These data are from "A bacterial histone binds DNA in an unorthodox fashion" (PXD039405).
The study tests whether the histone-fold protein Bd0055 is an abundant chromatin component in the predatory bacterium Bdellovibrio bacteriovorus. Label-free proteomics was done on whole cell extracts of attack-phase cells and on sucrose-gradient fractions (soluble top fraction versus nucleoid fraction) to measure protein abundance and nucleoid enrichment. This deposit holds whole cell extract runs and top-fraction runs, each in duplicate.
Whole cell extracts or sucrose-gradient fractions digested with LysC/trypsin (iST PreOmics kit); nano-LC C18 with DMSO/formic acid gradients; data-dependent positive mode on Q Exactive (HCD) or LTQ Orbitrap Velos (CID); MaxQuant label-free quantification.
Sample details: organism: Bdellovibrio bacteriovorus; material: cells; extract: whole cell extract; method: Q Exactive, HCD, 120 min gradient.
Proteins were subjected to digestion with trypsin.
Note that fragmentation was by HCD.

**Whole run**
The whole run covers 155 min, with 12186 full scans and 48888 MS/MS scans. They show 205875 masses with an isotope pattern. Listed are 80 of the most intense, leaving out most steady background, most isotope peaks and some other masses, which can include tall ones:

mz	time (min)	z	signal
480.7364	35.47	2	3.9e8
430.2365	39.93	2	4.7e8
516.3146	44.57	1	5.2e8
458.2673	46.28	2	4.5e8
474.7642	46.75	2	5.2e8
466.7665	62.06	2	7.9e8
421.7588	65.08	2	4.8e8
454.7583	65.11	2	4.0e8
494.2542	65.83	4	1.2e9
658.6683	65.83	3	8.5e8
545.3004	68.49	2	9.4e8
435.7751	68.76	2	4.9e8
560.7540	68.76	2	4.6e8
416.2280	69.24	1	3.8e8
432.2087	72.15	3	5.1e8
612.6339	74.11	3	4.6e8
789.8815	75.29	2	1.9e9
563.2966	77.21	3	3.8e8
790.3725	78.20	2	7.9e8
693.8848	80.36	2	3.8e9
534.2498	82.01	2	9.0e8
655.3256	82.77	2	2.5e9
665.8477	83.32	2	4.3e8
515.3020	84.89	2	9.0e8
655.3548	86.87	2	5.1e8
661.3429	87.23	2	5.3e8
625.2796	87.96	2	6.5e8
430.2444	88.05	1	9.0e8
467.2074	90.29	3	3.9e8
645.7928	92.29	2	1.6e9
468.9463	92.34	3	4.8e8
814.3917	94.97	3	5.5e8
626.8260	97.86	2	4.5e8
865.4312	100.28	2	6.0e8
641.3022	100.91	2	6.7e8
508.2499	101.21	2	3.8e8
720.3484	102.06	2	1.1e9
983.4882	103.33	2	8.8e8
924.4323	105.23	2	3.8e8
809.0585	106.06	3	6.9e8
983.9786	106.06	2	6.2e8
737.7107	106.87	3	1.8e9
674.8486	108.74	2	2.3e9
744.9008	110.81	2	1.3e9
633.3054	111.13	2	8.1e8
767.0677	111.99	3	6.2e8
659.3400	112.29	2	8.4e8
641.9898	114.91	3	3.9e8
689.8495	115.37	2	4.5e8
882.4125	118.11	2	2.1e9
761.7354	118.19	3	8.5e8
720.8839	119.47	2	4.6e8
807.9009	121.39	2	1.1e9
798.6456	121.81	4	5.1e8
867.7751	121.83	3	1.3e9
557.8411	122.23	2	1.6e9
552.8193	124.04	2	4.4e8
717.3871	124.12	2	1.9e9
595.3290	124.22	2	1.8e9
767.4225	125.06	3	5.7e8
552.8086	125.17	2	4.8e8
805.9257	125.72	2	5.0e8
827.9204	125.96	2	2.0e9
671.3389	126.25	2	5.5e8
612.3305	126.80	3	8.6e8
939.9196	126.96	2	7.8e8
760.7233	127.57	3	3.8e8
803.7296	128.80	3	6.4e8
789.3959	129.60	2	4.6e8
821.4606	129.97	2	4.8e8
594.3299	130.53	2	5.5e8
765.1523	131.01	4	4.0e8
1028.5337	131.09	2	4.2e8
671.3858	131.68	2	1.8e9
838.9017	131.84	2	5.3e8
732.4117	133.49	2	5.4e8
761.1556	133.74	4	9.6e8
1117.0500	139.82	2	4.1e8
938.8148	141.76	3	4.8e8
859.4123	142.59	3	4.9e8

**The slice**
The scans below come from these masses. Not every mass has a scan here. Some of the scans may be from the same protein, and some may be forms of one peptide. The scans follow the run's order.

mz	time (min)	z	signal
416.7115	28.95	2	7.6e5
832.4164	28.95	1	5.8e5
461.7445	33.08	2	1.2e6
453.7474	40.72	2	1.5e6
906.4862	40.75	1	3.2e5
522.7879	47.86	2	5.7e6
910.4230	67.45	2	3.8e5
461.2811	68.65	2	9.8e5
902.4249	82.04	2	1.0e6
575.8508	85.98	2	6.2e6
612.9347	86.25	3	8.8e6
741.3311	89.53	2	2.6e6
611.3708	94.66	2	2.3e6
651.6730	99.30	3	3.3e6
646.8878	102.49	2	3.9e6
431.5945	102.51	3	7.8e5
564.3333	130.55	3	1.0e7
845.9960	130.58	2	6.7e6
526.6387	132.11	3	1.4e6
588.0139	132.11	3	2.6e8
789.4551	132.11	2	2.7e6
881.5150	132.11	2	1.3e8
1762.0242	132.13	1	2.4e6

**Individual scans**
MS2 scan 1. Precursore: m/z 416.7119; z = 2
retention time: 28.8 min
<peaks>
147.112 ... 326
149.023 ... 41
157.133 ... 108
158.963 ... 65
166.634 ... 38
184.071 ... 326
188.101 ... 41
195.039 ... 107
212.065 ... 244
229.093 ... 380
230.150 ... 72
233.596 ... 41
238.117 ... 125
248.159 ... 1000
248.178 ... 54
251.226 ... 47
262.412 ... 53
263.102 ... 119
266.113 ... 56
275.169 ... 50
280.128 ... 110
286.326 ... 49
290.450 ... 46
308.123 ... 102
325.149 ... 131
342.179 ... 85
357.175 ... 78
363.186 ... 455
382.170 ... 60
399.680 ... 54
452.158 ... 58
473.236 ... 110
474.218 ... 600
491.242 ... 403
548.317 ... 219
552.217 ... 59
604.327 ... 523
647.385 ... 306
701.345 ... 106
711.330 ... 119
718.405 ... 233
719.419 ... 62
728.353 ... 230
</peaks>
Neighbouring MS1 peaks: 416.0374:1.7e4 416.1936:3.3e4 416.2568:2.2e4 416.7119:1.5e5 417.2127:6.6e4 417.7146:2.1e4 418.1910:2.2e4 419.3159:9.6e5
Peak annotations: y_1 +K at 147.112, y_2 +T at 248.159, y_3 +D at 363.186, y_4 +Q at 491.242, y_5 +L at 604.327, b_2 +NN at 229.093, b_3 +L at 342.179, y_2-H2O at 230.150, y_4-H2O at 473.236, y_4-NH3 at 474.218, y_6-NH3 at 701.345, b_2-NH3 at 212.065, b_3-NH3 at 325.149, int(LQD) at 357.175
Leading candidate: NNLQDTK
Confidence: 0.99
Protein: DM2 domain-containing protein (Bd1337, Q6MNC2)

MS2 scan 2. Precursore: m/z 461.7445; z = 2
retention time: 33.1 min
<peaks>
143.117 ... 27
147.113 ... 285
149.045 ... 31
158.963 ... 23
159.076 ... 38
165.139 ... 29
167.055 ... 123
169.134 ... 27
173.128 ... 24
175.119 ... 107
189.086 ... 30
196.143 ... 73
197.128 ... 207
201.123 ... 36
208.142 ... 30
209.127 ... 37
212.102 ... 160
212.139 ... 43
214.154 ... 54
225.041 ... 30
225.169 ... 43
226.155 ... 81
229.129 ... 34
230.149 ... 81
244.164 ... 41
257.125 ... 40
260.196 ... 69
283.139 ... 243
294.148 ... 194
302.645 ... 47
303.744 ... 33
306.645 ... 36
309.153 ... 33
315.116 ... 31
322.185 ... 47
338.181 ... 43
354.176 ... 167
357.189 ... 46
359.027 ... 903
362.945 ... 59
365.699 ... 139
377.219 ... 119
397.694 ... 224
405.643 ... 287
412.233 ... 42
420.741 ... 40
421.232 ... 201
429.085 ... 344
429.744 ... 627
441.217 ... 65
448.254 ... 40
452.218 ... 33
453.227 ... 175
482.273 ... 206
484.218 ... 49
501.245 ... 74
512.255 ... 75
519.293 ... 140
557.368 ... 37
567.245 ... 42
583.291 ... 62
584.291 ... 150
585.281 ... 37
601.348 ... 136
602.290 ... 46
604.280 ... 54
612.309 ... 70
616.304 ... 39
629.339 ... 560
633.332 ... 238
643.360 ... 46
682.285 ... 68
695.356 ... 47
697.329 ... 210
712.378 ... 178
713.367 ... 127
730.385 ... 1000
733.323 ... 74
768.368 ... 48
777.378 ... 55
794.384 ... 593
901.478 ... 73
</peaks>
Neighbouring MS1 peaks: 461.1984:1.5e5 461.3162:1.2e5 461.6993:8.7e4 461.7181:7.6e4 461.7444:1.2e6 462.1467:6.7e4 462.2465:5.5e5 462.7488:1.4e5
Peak annotations: y_1 +K at 147.113, y_2 +M[Oxidation] at 294.148, y_3 +F at 441.217, y_4 +A at 512.255, y_5 +A at 583.291, y_6 +N at 697.329, y_7 +P at 794.384, y_7^2 at 397.694, b_2 +KP at 226.155, b_5 +NAA at 482.273, b_6 +F at 629.339, y_2-CH4SO at 230.149, y_3-CH4SO at 377.219, y_4-CH4SO at 448.254, y_5-CH4SO at 519.293, y_6-CH4SO at 633.332, y_7-CH4SO at 730.385, y_7-CH4SO^2 at 365.699, b_2-H2O at 208.142, b_2-NH3 at 209.127, b_3-H2O at 322.185, b_6-NH3 at 612.309, b_7-CH4SO at 712.378, a_6 at 601.348, precursor-CH4SO^2 at 429.744, precursor-NH3^2 at 453.227, int(NAA) at 257.125, int(PNA) at 283.139, int(PNAA) at 354.176, int(PNAAF) at 501.245
Leading candidate: KPNAAFM[Oxidation]K
Confidence: 0.99
Protein: DM2 domain-containing protein (Bd1337, Q6MNC2)

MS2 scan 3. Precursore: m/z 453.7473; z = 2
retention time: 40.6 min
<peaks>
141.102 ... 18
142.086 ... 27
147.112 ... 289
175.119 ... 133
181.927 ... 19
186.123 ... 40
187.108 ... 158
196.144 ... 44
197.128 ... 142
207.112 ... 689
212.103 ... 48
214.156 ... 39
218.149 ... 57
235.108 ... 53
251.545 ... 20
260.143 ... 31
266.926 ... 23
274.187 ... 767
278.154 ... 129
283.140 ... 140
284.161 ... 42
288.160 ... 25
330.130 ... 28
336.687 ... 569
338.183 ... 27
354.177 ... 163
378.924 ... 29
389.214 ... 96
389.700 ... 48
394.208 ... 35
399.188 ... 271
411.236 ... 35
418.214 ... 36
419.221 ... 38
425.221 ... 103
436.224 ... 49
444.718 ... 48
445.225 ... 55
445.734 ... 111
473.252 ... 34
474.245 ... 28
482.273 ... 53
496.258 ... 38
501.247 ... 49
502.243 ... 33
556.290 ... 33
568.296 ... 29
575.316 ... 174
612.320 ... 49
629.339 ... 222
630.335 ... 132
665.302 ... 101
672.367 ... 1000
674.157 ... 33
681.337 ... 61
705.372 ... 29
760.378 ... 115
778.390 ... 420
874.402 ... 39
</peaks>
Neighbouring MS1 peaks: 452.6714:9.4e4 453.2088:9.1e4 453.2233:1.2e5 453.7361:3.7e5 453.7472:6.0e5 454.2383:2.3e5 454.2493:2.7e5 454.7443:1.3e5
Against scan 2, the neutral mass is about 15.99 Da lighter. Shared peaks include that scan's b_5, b_6 and y_1. Shifted by that mass: that scan's y_2 to 278.154, y_3 to 425.221, y_4 to 496.258, y_6 to 681.337, y_7 to 778.390.
Peak annotations: y_1 +K at 147.112, y_2 +M at 278.154, y_3 +F at 425.221, y_4 +A at 496.258, y_6 +NA at 681.337, y_7 +P at 778.390, y_7^2 at 389.700, b_4 at 411.236, b_5 +A at 482.273, b_6 +F at 629.339, b_7 +M at 760.378, y_2-H2O at 260.143, b_4-NH3 at 394.208, b_6-NH3 at 612.320, int(PNA) at 283.140, int(PNAA) at 354.177, int(PNAAF) at 501.247
Leading candidate: KPNAAFMK
Confidence: 0.99
Protein: DM2 domain-containing protein (Bd1337, Q6MNC2)

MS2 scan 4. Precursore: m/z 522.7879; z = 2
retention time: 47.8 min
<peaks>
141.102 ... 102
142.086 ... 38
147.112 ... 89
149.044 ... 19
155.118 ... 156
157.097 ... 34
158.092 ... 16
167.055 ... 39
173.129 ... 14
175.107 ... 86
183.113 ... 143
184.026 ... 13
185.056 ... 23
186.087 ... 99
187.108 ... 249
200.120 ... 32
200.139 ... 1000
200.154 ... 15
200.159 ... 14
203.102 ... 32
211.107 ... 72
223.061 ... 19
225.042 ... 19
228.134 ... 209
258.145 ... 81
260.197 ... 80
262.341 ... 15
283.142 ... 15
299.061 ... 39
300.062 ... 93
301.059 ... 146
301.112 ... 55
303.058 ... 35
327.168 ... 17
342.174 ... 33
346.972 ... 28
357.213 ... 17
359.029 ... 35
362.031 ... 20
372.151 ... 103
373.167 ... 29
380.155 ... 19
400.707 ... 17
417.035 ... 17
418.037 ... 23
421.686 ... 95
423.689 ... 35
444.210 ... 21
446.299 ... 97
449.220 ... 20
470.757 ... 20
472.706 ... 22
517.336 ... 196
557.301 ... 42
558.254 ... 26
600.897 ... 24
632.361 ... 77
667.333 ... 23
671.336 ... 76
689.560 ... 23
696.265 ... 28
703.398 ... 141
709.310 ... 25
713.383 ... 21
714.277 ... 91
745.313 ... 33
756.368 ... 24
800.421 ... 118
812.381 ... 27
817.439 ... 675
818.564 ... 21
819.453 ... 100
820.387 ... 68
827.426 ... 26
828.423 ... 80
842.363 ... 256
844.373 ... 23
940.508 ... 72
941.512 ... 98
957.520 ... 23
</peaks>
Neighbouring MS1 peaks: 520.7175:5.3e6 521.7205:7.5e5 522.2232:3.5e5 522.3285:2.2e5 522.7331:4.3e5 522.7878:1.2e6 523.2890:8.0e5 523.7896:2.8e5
Peak annotations: y_1 +K at 147.112, y_2 +L at 260.197, y_3 +K[Carboxymethyl] at 446.299, y_4 +A at 517.336, y_5 +D at 632.361, y_6 +A at 703.398, y_7 +N at 817.439, b_2 +NI at 228.134, b_3 +N at 342.174, y_7-NH3 at 800.421, y_7-NH3^2 at 400.707, b_2-NH3 at 211.107, a_2 at 200.139, int(NA-CO) at 158.092, int(NA) at 186.087, int(AK[Carboxymethyl]) at 258.145, int(NAD) at 301.112, int(NADA) at 372.151, int(ADAK[Carboxymethyl]) at 444.210
Leading candidate: NINADAK[Carboxymethyl]LK
Confidence: 0.75
Protein: DM2 domain-containing protein (Bd1337, Q6MNC2), if the peptide is right

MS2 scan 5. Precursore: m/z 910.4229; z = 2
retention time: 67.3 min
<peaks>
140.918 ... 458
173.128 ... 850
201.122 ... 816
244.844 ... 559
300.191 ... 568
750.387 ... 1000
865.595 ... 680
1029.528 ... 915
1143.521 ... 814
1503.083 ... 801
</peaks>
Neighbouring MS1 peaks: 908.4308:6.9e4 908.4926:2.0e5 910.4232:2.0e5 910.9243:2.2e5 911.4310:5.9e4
Peak annotations: y_12 at 1143.521, b_2 +SI at 201.122, b_3 +V at 300.191, a_2 at 173.128
Leading candidate: SIVM[Oxidation]TEDGPEAQADAAAK
Confidence: 0.60
Protein: Uncharacterized protein (Bd2187, Q6ML35), if the peptide is right

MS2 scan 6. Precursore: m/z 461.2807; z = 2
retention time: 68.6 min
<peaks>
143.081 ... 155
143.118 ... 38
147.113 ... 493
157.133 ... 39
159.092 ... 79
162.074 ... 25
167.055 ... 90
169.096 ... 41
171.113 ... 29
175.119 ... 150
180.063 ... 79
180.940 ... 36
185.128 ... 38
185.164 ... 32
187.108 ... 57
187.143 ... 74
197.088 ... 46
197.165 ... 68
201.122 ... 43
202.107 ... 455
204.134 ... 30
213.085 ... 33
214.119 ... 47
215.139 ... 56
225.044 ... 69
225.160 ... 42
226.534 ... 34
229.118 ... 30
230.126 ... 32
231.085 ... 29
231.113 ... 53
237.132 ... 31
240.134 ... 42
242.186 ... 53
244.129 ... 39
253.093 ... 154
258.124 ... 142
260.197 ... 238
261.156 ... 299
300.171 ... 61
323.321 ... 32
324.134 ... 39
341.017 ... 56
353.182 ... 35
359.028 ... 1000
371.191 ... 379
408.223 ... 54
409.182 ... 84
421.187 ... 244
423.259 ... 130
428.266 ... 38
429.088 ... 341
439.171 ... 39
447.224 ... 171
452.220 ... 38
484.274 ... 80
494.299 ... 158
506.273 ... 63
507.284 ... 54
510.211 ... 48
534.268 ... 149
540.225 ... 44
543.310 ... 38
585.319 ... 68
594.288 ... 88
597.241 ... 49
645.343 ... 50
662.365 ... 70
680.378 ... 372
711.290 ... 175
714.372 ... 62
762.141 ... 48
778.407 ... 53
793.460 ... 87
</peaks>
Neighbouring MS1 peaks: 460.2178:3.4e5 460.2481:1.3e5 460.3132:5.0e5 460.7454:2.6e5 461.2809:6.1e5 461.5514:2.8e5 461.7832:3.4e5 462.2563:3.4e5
Peak annotations: y_1 +K at 147.113, y_2 +I at 260.197, y_3 +Y at 423.259, y_4 +A at 494.299, y_5 +W at 680.378, y_6 +L at 793.460, b_2 +KL at 242.186, b_3 +W at 428.266, b_5 +AY at 662.365, b_2-NH3 at 225.160, b_5-NH3 at 645.343, int(WAY) at 421.187, int(LWAY) at 534.268, imm. W at 159.092
Leading candidate: KLWAYIK
Confidence: 0.99
Protein: DM2 domain-containing protein (Bd1337, Q6MNC2)
Apparently also in the isolation window: HVGDMGNLIADNK/3 at m/z 461.89, with b_2 at 237.132, y_2 at 261.156, b_4 at 409.182, b_5 at 540.225, b_6 at 597.241, b_7 at 711.290

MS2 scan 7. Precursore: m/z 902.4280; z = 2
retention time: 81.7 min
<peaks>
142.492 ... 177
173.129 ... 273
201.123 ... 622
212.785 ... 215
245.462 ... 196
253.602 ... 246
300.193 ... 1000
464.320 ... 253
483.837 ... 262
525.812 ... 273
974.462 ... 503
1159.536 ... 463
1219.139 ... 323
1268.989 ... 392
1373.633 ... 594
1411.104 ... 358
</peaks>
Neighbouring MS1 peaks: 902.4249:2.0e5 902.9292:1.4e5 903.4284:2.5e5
Peak annotations: y_14 at 1373.633, b_2 +SI at 201.123, b_3 +V at 300.193, a_2 at 173.129
Leading candidate: SIVMTEDGPEAQADAAAK
Confidence: 0.60
Protein: Uncharacterized protein (Bd2187, Q6ML35), if the peptide is right

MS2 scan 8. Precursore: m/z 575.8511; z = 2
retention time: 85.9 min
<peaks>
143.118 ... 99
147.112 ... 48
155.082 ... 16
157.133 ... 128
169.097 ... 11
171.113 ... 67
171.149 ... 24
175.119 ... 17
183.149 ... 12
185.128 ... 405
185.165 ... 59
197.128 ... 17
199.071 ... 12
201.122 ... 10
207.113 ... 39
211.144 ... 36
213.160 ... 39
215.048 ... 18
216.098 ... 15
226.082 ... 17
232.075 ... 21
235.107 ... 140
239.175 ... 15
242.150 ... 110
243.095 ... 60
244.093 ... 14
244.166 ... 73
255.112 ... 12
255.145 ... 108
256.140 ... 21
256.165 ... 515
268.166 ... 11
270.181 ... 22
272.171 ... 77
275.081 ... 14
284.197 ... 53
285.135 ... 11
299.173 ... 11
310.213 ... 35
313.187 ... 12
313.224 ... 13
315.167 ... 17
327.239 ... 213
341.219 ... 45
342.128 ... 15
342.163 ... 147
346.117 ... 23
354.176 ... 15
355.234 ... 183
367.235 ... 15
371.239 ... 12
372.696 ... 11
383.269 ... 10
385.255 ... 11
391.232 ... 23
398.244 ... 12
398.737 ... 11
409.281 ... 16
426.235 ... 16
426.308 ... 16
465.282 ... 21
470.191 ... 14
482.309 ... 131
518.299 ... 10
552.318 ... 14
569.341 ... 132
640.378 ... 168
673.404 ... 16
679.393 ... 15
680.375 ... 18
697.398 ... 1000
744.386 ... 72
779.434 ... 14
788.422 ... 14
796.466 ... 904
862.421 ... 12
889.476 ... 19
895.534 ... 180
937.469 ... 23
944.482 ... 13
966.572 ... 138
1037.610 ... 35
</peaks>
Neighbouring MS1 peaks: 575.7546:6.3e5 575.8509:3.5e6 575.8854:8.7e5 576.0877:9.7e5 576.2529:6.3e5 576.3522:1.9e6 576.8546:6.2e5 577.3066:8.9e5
Peak annotations: y_1 +R at 175.119, y_2 +P at 272.171, y_3 +L at 385.255, y_4 +P at 482.309, y_5 +S at 569.341, y_6 +A at 640.378, y_7 +G at 697.398, y_8 +V at 796.466, y_8^2 at 398.737, y_9 +V at 895.534, y_10 +A at 966.572, y_11 +A at 1037.610, b_2 +LA at 185.128, b_3 +A at 256.165, b_4 +V at 355.234, y_2-NH3 at 255.145, y_4-NH3 at 465.282, y_5-NH3 at 552.318, y_7-H2O at 679.393, y_7-NH3 at 680.375, y_8-NH3 at 779.434, a_2 at 157.133, a_4 at 327.239, int(AV-CO) at 143.118, int(AV) at 171.113, int(PL-CO) at 183.149, int(PL) at 211.144, int(GAS) at 216.098, int(AAV) at 242.150, int(AVV) at 270.181, int(VGAS) at 315.167, int(AAVV) at 341.219
Leading candidate: LAAVVGASPLPR
Confidence: 0.99
Protein: DM2 domain-containing protein (Bd1337, Q6MNC2)

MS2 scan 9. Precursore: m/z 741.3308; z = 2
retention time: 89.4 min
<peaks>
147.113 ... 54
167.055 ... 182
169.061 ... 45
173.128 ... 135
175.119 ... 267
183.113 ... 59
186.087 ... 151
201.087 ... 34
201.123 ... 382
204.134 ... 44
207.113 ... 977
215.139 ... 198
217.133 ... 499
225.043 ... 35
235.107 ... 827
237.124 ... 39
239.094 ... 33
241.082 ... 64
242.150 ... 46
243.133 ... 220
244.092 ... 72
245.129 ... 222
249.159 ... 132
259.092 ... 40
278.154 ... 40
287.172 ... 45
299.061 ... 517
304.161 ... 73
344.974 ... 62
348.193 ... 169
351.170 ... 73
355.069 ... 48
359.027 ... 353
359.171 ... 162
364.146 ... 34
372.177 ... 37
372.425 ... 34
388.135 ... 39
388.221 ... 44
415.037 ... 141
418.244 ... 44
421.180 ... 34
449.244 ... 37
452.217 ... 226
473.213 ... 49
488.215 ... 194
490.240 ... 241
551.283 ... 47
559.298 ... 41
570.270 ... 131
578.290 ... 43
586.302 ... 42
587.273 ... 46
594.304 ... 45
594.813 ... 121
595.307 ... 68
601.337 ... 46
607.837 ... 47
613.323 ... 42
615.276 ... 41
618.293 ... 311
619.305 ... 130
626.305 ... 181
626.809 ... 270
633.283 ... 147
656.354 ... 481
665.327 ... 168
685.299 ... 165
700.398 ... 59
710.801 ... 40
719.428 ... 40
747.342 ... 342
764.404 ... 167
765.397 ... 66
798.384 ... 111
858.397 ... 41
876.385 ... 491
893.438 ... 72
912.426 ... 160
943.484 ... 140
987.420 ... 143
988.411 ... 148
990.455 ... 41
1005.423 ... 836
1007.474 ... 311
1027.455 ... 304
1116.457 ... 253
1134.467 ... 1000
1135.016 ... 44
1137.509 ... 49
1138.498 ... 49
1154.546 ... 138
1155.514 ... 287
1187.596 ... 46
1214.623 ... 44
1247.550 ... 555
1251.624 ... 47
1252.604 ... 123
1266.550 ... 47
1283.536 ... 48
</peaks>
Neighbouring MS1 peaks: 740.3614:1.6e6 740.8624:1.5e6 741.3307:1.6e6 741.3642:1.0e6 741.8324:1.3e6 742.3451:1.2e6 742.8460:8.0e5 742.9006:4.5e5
Peak annotations: y_1 +R at 175.119, y_2 +E at 304.161, y_3 +W at 490.240, y_4 +Q at 618.293, y_5 +E at 747.342, y_6 +E at 876.385, y_7 +E at 1005.423, y_8 +E at 1134.467, y_9 +L at 1247.550, b_2 +AY at 235.107, b_3 +L at 348.193, y_3-NH3 at 473.213, y_7-H2O at 987.420, y_7-NH3 at 988.411, y_8-H2O at 1116.457, y_9-H2O^2 at 615.276, a_2 at 207.113, int(LE-CO) at 215.139, int(EE-H2O) at 241.082, int(LE) at 243.133, int(EE) at 259.092, int(LEE) at 372.177, int(EEE) at 388.135
Leading candidate: AYLEEEEQWER
Confidence: 0.99
Protein: Uncharacterized protein (Bd2187, Q6ML35)
Apparently also in the isolation window: EVPFNEVNVTM[Oxidation]GK/2 at m/z 740.36, with y_1 at 147.113, y_2 at 204.134, y_3 at 351.170, y_4 at 452.217, y_5 at 551.283, y_6 at 665.327, y_8 at 893.438, y_9 at 1007.474, y_10 at 1154.546

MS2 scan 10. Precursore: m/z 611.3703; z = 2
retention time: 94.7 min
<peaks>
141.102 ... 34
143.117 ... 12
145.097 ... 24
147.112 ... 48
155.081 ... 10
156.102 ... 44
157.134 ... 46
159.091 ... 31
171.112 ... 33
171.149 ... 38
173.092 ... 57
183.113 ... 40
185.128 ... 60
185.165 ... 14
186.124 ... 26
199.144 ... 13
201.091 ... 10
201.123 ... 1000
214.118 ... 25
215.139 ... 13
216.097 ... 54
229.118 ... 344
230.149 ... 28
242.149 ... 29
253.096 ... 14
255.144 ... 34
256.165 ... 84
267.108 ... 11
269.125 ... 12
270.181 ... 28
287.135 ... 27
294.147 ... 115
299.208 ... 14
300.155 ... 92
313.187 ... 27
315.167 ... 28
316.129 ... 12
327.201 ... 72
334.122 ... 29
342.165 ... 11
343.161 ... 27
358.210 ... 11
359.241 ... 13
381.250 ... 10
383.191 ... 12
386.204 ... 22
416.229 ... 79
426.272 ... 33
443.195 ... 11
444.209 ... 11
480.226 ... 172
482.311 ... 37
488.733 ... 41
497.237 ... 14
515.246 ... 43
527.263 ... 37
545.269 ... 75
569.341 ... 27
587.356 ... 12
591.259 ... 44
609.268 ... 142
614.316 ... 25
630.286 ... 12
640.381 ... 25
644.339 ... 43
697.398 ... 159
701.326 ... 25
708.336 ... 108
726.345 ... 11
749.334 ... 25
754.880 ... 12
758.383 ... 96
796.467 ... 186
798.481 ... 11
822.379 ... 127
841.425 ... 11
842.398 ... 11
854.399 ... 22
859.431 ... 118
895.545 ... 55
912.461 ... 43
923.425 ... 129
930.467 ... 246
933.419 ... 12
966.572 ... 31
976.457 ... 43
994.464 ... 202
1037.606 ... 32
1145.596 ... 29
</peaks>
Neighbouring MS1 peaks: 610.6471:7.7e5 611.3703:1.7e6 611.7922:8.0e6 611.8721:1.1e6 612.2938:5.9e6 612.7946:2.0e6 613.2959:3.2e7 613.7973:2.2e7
Relative to scan 8, the neutral mass is about 71.04 Da heavier. The peaks in common include that scan's y_4, y_5, y_6, y_7, y_8, y_9, y_10 and y_11. Moved by the same mass: scan 8's b_2 to 256.165 (b_3 here), b_3 to 327.201 (b_4 here), b_4 to 426.272 (b_5 here).
Peak annotations: y_4 at 482.311, y_5 +S at 569.341, y_6 +A at 640.381, y_7 +G at 697.398, y_8 +V at 796.467, y_9 +V at 895.545, y_10 +A at 966.572, y_11 +A at 1037.606, b_2 +AL at 185.128, b_3 +A at 256.165, b_4 +A at 327.201, b_5 +V at 426.272, y_2-NH3 at 255.144, a_2 at 157.134, a_4 at 299.208
Leading candidate: ALAAVVGASPLPR
Confidence: 0.99
Protein: DM2 domain-containing protein (Bd1337, Q6MNC2)

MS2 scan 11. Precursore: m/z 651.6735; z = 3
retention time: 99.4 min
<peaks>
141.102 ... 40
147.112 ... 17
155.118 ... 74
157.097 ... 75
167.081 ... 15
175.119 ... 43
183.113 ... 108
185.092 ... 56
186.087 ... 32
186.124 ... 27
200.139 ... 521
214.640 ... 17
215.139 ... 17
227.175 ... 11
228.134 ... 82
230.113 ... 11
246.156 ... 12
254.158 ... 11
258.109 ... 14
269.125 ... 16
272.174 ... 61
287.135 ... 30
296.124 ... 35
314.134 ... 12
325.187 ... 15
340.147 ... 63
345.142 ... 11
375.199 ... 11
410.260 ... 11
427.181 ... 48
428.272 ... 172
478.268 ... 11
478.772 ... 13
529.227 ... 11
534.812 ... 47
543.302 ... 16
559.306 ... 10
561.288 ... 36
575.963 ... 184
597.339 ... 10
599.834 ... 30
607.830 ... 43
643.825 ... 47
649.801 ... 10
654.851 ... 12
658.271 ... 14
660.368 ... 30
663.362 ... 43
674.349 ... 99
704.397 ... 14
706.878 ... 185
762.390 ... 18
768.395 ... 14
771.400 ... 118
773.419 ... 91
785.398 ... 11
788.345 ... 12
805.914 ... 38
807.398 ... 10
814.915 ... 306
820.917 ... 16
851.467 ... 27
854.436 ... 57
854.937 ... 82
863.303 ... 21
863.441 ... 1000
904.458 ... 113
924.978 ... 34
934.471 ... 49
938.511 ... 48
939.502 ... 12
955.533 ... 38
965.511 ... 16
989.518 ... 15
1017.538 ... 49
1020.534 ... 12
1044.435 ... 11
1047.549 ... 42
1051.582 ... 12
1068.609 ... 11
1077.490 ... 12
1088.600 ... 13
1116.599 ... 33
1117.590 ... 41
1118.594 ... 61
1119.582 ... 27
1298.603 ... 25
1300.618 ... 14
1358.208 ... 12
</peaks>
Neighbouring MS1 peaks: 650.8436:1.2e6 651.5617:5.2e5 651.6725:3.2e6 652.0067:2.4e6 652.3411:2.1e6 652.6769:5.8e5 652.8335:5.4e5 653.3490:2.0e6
Peak annotations: y_1 +R at 175.119, y_2 +P at 272.174, y_3 +R at 428.272, y_3^2 at 214.640, y_4 +D at 543.302, y_8 at 955.533, y_8^2 at 478.268, y_9 +L at 1068.609, y_9^2 at 534.812, y_11^2 +QE at 663.362, y_12^2 +S at 706.878, y_13^2 +E at 771.400, y_14^2 +S at 814.915, y_15^2 +P at 863.441, y_15^3 at 575.963, b_2 +NL at 228.134, b_3 +P at 325.187, y_3-H2O at 410.260, y_6-NH3 at 768.395, y_8-NH3 at 938.511, y_9-NH3 at 1051.582, y_11-NH3^2 at 654.851, y_13-H2O^2 at 762.390, y_14-H2O^2 at 805.914, y_15-H2O^2 at 854.436, a_2 at 200.139, int(PS-CO) at 157.097, int(PS-H2O) at 167.081, int(PS) at 185.092, int(LL) at 227.175, int(QE-CO) at 230.113, int(QE) at 258.109, int(PSE-H2O) at 296.124, int(PSE) at 314.134, int(ESQ) at 345.142, int(PSESQ) at 529.227, int(PSESQE) at 658.271, y_8^2 13C at 478.772, y_15-H2O^2 13C at 854.937
Leading candidate: NLPSESQELGLLEDRPR
Confidence: 0.99
Protein: Uncharacterized protein (Bd2187, Q6ML35)

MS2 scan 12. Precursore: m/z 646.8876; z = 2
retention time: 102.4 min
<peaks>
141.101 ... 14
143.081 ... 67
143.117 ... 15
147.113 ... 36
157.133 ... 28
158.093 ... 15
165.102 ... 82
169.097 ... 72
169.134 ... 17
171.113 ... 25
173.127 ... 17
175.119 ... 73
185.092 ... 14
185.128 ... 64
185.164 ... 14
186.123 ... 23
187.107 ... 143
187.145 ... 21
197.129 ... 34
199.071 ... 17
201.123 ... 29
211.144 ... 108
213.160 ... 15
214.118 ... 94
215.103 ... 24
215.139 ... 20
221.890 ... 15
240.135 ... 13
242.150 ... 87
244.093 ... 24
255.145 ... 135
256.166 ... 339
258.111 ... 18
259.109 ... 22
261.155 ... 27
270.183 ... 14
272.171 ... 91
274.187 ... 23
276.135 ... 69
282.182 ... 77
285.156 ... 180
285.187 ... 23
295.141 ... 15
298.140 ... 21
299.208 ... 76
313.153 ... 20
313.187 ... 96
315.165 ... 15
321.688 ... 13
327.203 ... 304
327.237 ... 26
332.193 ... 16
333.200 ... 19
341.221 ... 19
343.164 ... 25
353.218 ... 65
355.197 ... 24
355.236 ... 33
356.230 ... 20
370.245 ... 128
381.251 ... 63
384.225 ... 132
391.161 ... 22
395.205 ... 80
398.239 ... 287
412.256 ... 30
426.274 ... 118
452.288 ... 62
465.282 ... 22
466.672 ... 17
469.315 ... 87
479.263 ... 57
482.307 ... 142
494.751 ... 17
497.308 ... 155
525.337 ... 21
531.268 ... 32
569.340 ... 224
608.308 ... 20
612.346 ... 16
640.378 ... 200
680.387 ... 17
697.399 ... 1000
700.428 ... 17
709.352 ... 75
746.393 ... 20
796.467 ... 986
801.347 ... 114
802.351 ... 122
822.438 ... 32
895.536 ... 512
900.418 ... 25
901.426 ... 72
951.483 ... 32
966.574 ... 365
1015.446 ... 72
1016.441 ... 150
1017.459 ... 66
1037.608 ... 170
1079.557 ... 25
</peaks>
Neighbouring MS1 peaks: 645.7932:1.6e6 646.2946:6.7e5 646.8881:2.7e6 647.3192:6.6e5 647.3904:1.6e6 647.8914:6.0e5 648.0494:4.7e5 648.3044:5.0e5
Relative to scan 10, this peptide measures about 71.03 Da heavier. Recurring here: that scan's y_4, y_5, y_6, y_7, y_8, y_9, y_10 and y_11. Shifted by that mass: that scan's b_2 to 256.166 (b_3 here), b_3 to 327.203 (b_4 here), b_4 to 398.239 (b_5 here), b_5 to 497.308 (b_6 here).
Peak annotations: y_1 +R at 175.119, y_2 +P at 272.171, y_4 +PL at 482.307, y_5 +S at 569.340, y_6 +A at 640.378, y_7 +G at 697.399, y_8 +V at 796.467, y_9 +V at 895.536, y_10 +A at 966.574, y_11 +A at 1037.608, b_2 +AA at 143.081, b_3 +L at 256.166, b_4 +A at 327.203, b_5 +A at 398.239, b_6 +V at 497.308, y_1-NH3 at 158.093, y_2-NH3 at 255.145, y_4-NH3 at 465.282, a_4 at 299.208, a_5 at 370.245, a_6 at 469.315, int(AV-CO) at 143.117, int(AL-CO) at 157.133, int(AV) at 171.113, int(SP) at 185.092, int(AL) at 185.128, int(PL) at 211.144, int(AAV) at 242.150, int(AVV) at 270.183, int(GASP) at 313.153, int(VGAS) at 315.165, int(AAVV) at 341.221, int(LAAV) at 355.236
Leading candidate: AALAAVVGASPLPR
Confidence: 0.99
Protein: DM2 domain-containing protein (Bd1337, Q6MNC2)

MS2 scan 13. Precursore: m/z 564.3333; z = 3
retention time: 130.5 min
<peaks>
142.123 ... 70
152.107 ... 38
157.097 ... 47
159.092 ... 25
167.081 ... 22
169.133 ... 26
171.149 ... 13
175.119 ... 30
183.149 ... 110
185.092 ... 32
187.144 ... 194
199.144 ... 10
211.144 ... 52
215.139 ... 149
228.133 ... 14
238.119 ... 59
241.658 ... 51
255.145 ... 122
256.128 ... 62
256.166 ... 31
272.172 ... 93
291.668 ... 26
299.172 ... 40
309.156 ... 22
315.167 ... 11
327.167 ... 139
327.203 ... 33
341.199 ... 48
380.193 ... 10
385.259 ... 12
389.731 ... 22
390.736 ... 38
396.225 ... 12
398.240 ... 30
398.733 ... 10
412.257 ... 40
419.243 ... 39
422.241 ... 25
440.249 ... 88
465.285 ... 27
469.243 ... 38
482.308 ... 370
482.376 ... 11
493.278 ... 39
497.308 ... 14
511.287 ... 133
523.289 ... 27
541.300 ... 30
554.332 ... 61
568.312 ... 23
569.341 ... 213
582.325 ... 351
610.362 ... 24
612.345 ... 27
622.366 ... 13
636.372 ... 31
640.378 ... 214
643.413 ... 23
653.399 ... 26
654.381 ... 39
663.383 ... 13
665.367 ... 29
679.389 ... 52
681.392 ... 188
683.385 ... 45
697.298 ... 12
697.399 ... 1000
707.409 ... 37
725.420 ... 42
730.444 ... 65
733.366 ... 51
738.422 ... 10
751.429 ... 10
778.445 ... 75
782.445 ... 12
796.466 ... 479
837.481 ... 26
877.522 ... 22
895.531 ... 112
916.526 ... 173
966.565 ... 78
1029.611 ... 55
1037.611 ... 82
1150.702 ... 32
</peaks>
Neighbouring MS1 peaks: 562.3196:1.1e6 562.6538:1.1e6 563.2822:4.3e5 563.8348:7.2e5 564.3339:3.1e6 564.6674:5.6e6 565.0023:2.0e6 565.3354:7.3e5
Relative to scan 12, this peptide measures about 398.22 Da heavier. Shared peaks include that scan's y_1, y_2, y_4, y_5, y_6, y_7, y_10 and y_11. Moved by the same mass: that scan's b_2 to 541.300 (b_6 here), b_3 to 654.381 (b_7 here), b_4 to 725.420 (b_8 here), b_6 to 895.531 (b_10 here).
Peak annotations: y_1 +R at 175.119, y_2 +P at 272.172, y_3 +L at 385.259, y_4 +P at 482.308, y_4^2 at 241.658, y_5 +S at 569.341, y_6 +A at 640.378, y_7 +G at 697.399, y_8^2 +V at 398.733, y_10 +AV at 966.565, y_11 +A at 1037.611, y_12 +L at 1150.702, b_2 +LT at 215.139, b_6 at 541.300, b_7 +L at 654.381, b_8 +A at 725.420, b_10 +AV at 895.531, y_2-NH3 at 255.145, y_4-NH3 at 465.285, y_6-H2O at 622.366, y_7-H2O at 679.389, y_8-H2O^2 at 389.731, b_6-H2O at 523.289, b_7-H2O at 636.372, b_8-H2O at 707.409, b_9-H2O at 778.445, b_10-H2O at 877.522, a_2 at 187.144, int(VG) at 157.097, int(PS-H2O) at 167.081, int(VV-CO) at 171.149, int(PL-CO) at 183.149, int(PS) at 185.092, int(VV) at 199.144, int(PL) at 211.144, int(VGA) at 228.133, int(PSA-H2O) at 238.119, int(PSA) at 256.128, int(AAL) at 256.166, int(VGAS) at 315.167, int(PSAA) at 327.167, int(AALA) at 327.203, int(PSAAL) at 440.249, int(PSAALA) at 511.287
Leading candidate: LTPSAALAAVVGASPLPR
Confidence: 0.99
Protein: DM2 domain-containing protein (Bd1337, Q6MNC2)

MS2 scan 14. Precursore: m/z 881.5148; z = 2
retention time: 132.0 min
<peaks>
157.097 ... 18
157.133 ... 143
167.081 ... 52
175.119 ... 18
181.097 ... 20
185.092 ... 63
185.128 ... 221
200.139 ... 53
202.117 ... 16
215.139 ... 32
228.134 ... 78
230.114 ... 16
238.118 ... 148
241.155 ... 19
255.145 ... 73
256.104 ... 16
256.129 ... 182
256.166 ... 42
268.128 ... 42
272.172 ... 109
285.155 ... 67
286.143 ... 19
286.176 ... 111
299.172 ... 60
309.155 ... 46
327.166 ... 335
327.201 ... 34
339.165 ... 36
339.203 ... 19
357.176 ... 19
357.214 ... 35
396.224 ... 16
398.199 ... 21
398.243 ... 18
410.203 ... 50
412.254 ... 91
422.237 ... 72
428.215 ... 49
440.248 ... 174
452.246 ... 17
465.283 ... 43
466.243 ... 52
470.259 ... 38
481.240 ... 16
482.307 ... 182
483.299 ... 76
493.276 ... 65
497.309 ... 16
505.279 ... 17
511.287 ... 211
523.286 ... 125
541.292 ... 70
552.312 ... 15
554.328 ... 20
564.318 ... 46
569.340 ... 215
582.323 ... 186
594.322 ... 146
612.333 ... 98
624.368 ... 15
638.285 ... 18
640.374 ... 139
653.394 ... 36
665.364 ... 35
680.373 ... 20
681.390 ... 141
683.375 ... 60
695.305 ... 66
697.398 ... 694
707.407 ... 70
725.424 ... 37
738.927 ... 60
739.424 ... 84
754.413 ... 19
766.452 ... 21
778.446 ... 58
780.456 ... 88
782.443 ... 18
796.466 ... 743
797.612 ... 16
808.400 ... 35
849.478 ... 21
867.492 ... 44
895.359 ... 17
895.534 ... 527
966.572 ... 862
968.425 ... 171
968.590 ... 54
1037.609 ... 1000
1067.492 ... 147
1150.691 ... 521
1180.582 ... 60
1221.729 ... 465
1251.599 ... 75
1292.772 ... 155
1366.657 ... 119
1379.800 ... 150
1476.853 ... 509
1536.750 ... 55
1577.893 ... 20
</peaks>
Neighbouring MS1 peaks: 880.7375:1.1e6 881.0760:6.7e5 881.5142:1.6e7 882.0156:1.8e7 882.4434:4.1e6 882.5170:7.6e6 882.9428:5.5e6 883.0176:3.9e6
Compared with scan 13, this peptide measures about 71.04 Da heavier. Shared peaks include that scan's y_1, y_2, y_4, y_5, y_6, y_7, y_11 and y_12. Shifted by that mass: scan 13's b_2 to 286.176 (b_3 here), b_6 to 612.333 (b_7 here), b_7 to 725.424 (b_8 here).
Peak annotations: y_1 +R at 175.119, y_2 +P at 272.172, y_4 +PL at 482.307, y_5 +S at 569.340, y_6 +A at 640.374, y_7 +G at 697.398, y_9 +VV at 895.534, y_11 +AA at 1037.609, y_12 +L at 1150.691, y_13 +A at 1221.729, y_14 +A at 1292.772, y_15 +S at 1379.800, y_16 +P at 1476.853, y_16^2 at 738.927, y_17 +T at 1577.893, b_2 +AL at 185.128, b_3 +T at 286.176, b_5 +PS at 470.259, b_6 +A at 541.292, b_7 +A at 612.333, b_8 +L at 725.424, b_10 +AA at 867.492, y_2-NH3 at 255.145, y_4-NH3 at 465.283, y_5-NH3 at 552.312, y_7-NH3 at 680.373, b_5-H2O at 452.246, b_6-H2O at 523.286, b_7-H2O at 594.322, b_8-H2O at 707.407, b_9-H2O at 778.446, b_10-H2O at 849.478, a_2 at 157.133, int(VG) at 157.097, int(PS-H2O) at 167.081, int(PS) at 185.092, int(LT) at 215.139, int(VGA) at 228.134, int(SAA) at 230.114, int(PSA-H2O) at 238.118, int(PSA) at 256.129, int(AAL) at 256.166, int(PSAA) at 327.166, int(AALA) at 327.201, int(TPSA) at 357.176, int(PSAAL) at 440.248, int(PSAALA) at 511.287, y_16^2 13C at 739.424
Leading candidate: ALTPSAALAAVVGASPLPR
Confidence: 0.99
Protein: DM2 domain-containing protein (Bd1337, Q6MNC2)

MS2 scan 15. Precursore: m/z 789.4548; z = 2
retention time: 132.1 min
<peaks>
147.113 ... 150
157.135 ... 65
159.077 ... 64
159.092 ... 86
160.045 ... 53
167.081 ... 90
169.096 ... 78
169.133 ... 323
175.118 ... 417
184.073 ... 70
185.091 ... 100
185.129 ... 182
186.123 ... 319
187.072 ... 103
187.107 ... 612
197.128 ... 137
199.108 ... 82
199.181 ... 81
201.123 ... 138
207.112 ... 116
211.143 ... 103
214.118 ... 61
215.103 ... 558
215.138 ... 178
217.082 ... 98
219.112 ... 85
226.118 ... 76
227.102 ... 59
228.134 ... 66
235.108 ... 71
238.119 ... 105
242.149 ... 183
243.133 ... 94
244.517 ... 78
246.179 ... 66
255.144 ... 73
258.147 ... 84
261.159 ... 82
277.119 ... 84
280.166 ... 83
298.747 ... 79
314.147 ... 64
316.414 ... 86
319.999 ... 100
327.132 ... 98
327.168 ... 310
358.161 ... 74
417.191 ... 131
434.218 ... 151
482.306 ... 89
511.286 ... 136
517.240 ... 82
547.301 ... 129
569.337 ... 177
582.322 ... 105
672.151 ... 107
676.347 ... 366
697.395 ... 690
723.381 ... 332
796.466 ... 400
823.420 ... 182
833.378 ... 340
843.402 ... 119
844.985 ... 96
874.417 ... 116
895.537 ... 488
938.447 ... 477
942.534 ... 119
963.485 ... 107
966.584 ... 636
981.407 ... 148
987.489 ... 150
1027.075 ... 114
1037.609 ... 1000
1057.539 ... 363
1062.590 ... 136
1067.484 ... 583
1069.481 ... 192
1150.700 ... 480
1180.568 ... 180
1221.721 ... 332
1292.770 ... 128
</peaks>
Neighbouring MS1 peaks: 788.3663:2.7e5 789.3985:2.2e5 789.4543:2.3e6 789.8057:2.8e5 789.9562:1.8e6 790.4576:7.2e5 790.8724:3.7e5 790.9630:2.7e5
Relative to scan 13, this peptide measures about 113.08 Da lighter. Shared peaks include scan 13's y_1, y_4, y_5, y_7, y_10, y_11 and y_12.
Peak annotations: y_1 +R at 175.118, y_4 +PLP at 482.306, y_5 +S at 569.337, y_7 +GA at 697.395, y_8 +V at 796.466, y_9 +V at 895.537, y_10 +A at 966.584, y_11 +A at 1037.609, y_12 +L at 1150.700, y_13 +A at 1221.721, y_14 +A at 1292.770, b_2 +TP at 199.108, y_2-NH3 at 255.144, a_3 at 258.147, int(VGA) at 228.134, int(AAV) at 242.149, int(PSAA) at 327.168, int(PSAALA) at 511.286
Leading candidate: TPSAALAAVVGASPLPR
Confidence: 0.99
Protein: DM2 domain-containing protein (Bd1337, Q6MNC2)

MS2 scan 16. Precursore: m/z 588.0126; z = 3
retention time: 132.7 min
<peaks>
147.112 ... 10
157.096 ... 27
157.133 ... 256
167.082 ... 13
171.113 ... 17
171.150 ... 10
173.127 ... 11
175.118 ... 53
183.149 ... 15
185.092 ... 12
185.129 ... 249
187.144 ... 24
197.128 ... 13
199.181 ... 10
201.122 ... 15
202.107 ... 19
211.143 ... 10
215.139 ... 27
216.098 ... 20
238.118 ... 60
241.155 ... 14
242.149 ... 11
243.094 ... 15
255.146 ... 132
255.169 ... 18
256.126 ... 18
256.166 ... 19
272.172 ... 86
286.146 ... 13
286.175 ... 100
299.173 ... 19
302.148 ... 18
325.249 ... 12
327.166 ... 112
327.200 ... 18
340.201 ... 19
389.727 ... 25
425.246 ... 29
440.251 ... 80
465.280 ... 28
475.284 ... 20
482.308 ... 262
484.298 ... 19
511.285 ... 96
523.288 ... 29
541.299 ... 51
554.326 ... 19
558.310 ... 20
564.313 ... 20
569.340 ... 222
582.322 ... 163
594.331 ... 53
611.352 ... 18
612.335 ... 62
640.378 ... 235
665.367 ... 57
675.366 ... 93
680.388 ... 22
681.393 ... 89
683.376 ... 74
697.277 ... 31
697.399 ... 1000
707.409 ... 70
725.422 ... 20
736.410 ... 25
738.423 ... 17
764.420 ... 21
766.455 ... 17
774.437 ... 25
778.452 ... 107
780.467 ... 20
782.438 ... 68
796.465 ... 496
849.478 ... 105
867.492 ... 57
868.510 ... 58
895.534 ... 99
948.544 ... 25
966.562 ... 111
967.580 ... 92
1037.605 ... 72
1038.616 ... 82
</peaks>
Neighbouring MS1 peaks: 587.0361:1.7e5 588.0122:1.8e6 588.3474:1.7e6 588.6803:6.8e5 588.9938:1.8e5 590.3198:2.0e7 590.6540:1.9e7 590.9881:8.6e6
Same neutral mass as scan 14, in a different charge state. Shared peaks include scan 14's y_1, y_2, y_4, y_5, y_6, y_7, y_9 and y_11.
Peak annotations: y_1 +R at 175.118, y_2 +P at 272.172, y_4 +PL at 482.308, y_5 +S at 569.340, y_6 +A at 640.378, y_7 +G at 697.399, y_9 +VV at 895.534, y_11 +AA at 1037.605, b_2 +AL at 185.129, b_3 +T at 286.175, b_6 +PSA at 541.299, b_7 +A at 612.335, b_8 +L at 725.422, b_10 +AA at 867.492, b_11 +V at 966.562, y_2-NH3 at 255.146, y_4-NH3 at 465.280, y_7-H2O^2 at 340.201, y_15-H2O^2 at 681.393, b_6-H2O at 523.288, b_8-H2O at 707.409, b_9-H2O at 778.452, b_10-H2O at 849.478, b_11-H2O at 948.544, a_2 at 157.133, int(VG) at 157.096, int(PS-H2O) at 167.082, int(AV) at 171.113, int(PL-CO) at 183.149, int(PS) at 185.092, int(LT-CO) at 187.144, int(LT-H2O) at 197.128, int(PL) at 211.143, int(LT) at 215.139, int(GAS) at 216.098, int(AAV) at 242.149, int(AAL) at 256.166, int(PSAA) at 327.166, int(AALA) at 327.200, int(PSAAL) at 440.251, int(PSAALA) at 511.285, y_11 13C at 1038.616
Leading candidate: ALTPSAALAAVVGASPLPR
Confidence: 0.99
Protein: DM2 domain-containing protein (Bd1337, Q6MNC2)

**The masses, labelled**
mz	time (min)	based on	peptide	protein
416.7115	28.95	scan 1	NNLQDTK	DM2 domain-containing protein (Q6MNC2)
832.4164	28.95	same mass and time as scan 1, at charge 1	NNLQDTK	DM2 domain-containing protein (Q6MNC2)
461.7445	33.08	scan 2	KPNAAFM[Oxidation]K	DM2 domain-containing protein (Q6MNC2)
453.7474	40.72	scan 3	KPNAAFMK	DM2 domain-containing protein (Q6MNC2)
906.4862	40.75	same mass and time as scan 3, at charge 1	KPNAAFMK	DM2 domain-containing protein (Q6MNC2)
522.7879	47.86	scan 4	NINADAK[Carboxymethyl]LK (uncertain)	DM2 domain-containing protein (Q6MNC2), if the peptide is right
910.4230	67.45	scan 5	SIVM[Oxidation]TEDGPEAQADAAAK (uncertain)	Uncharacterized protein (Q6ML35), if the peptide is right
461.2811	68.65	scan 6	KLWAYIK	DM2 domain-containing protein (Q6MNC2)
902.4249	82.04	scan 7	SIVMTEDGPEAQADAAAK (uncertain)	Uncharacterized protein (Q6ML35), if the peptide is right
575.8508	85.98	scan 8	LAAVVGASPLPR	DM2 domain-containing protein (Q6MNC2)
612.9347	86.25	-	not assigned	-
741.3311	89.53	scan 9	AYLEEEEQWER	Uncharacterized protein (Q6ML35)
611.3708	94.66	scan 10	ALAAVVGASPLPR	DM2 domain-containing protein (Q6MNC2)
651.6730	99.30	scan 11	NLPSESQELGLLEDRPR	Uncharacterized protein (Q6ML35)
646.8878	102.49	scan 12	AALAAVVGASPLPR	DM2 domain-containing protein (Q6MNC2)
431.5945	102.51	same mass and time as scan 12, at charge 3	AALAAVVGASPLPR	DM2 domain-containing protein (Q6MNC2)
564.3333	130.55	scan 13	LTPSAALAAVVGASPLPR	DM2 domain-containing protein (Q6MNC2)
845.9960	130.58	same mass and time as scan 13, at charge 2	LTPSAALAAVVGASPLPR	DM2 domain-containing protein (Q6MNC2)
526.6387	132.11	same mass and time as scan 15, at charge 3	TPSAALAAVVGASPLPR	DM2 domain-containing protein (Q6MNC2)
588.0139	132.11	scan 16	ALTPSAALAAVVGASPLPR	DM2 domain-containing protein (Q6MNC2)
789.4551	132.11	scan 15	TPSAALAAVVGASPLPR	DM2 domain-containing protein (Q6MNC2)
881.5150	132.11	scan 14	ALTPSAALAAVVGASPLPR	DM2 domain-containing protein (Q6MNC2)
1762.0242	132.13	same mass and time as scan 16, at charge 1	ALTPSAALAAVVGASPLPR	DM2 domain-containing protein (Q6MNC2)

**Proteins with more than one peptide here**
- Scans 1, 2, 3, 6, 8, 10, 12, 13, 14, 15 and 16: 9 peptides of DM2 domain-containing protein (Bd1337, Q6MNC2). These scans cover residues 59-85, 91-97 and 99-105 of its 140 residues. Scan 4 may belong here too.
- Scans 9 and 11: 2 peptides of Uncharacterized protein (Bd2187, Q6ML35). These scans cover residues 69-79 and 141-157 of its 265 residues. Scans 5 and 7 may belong here too.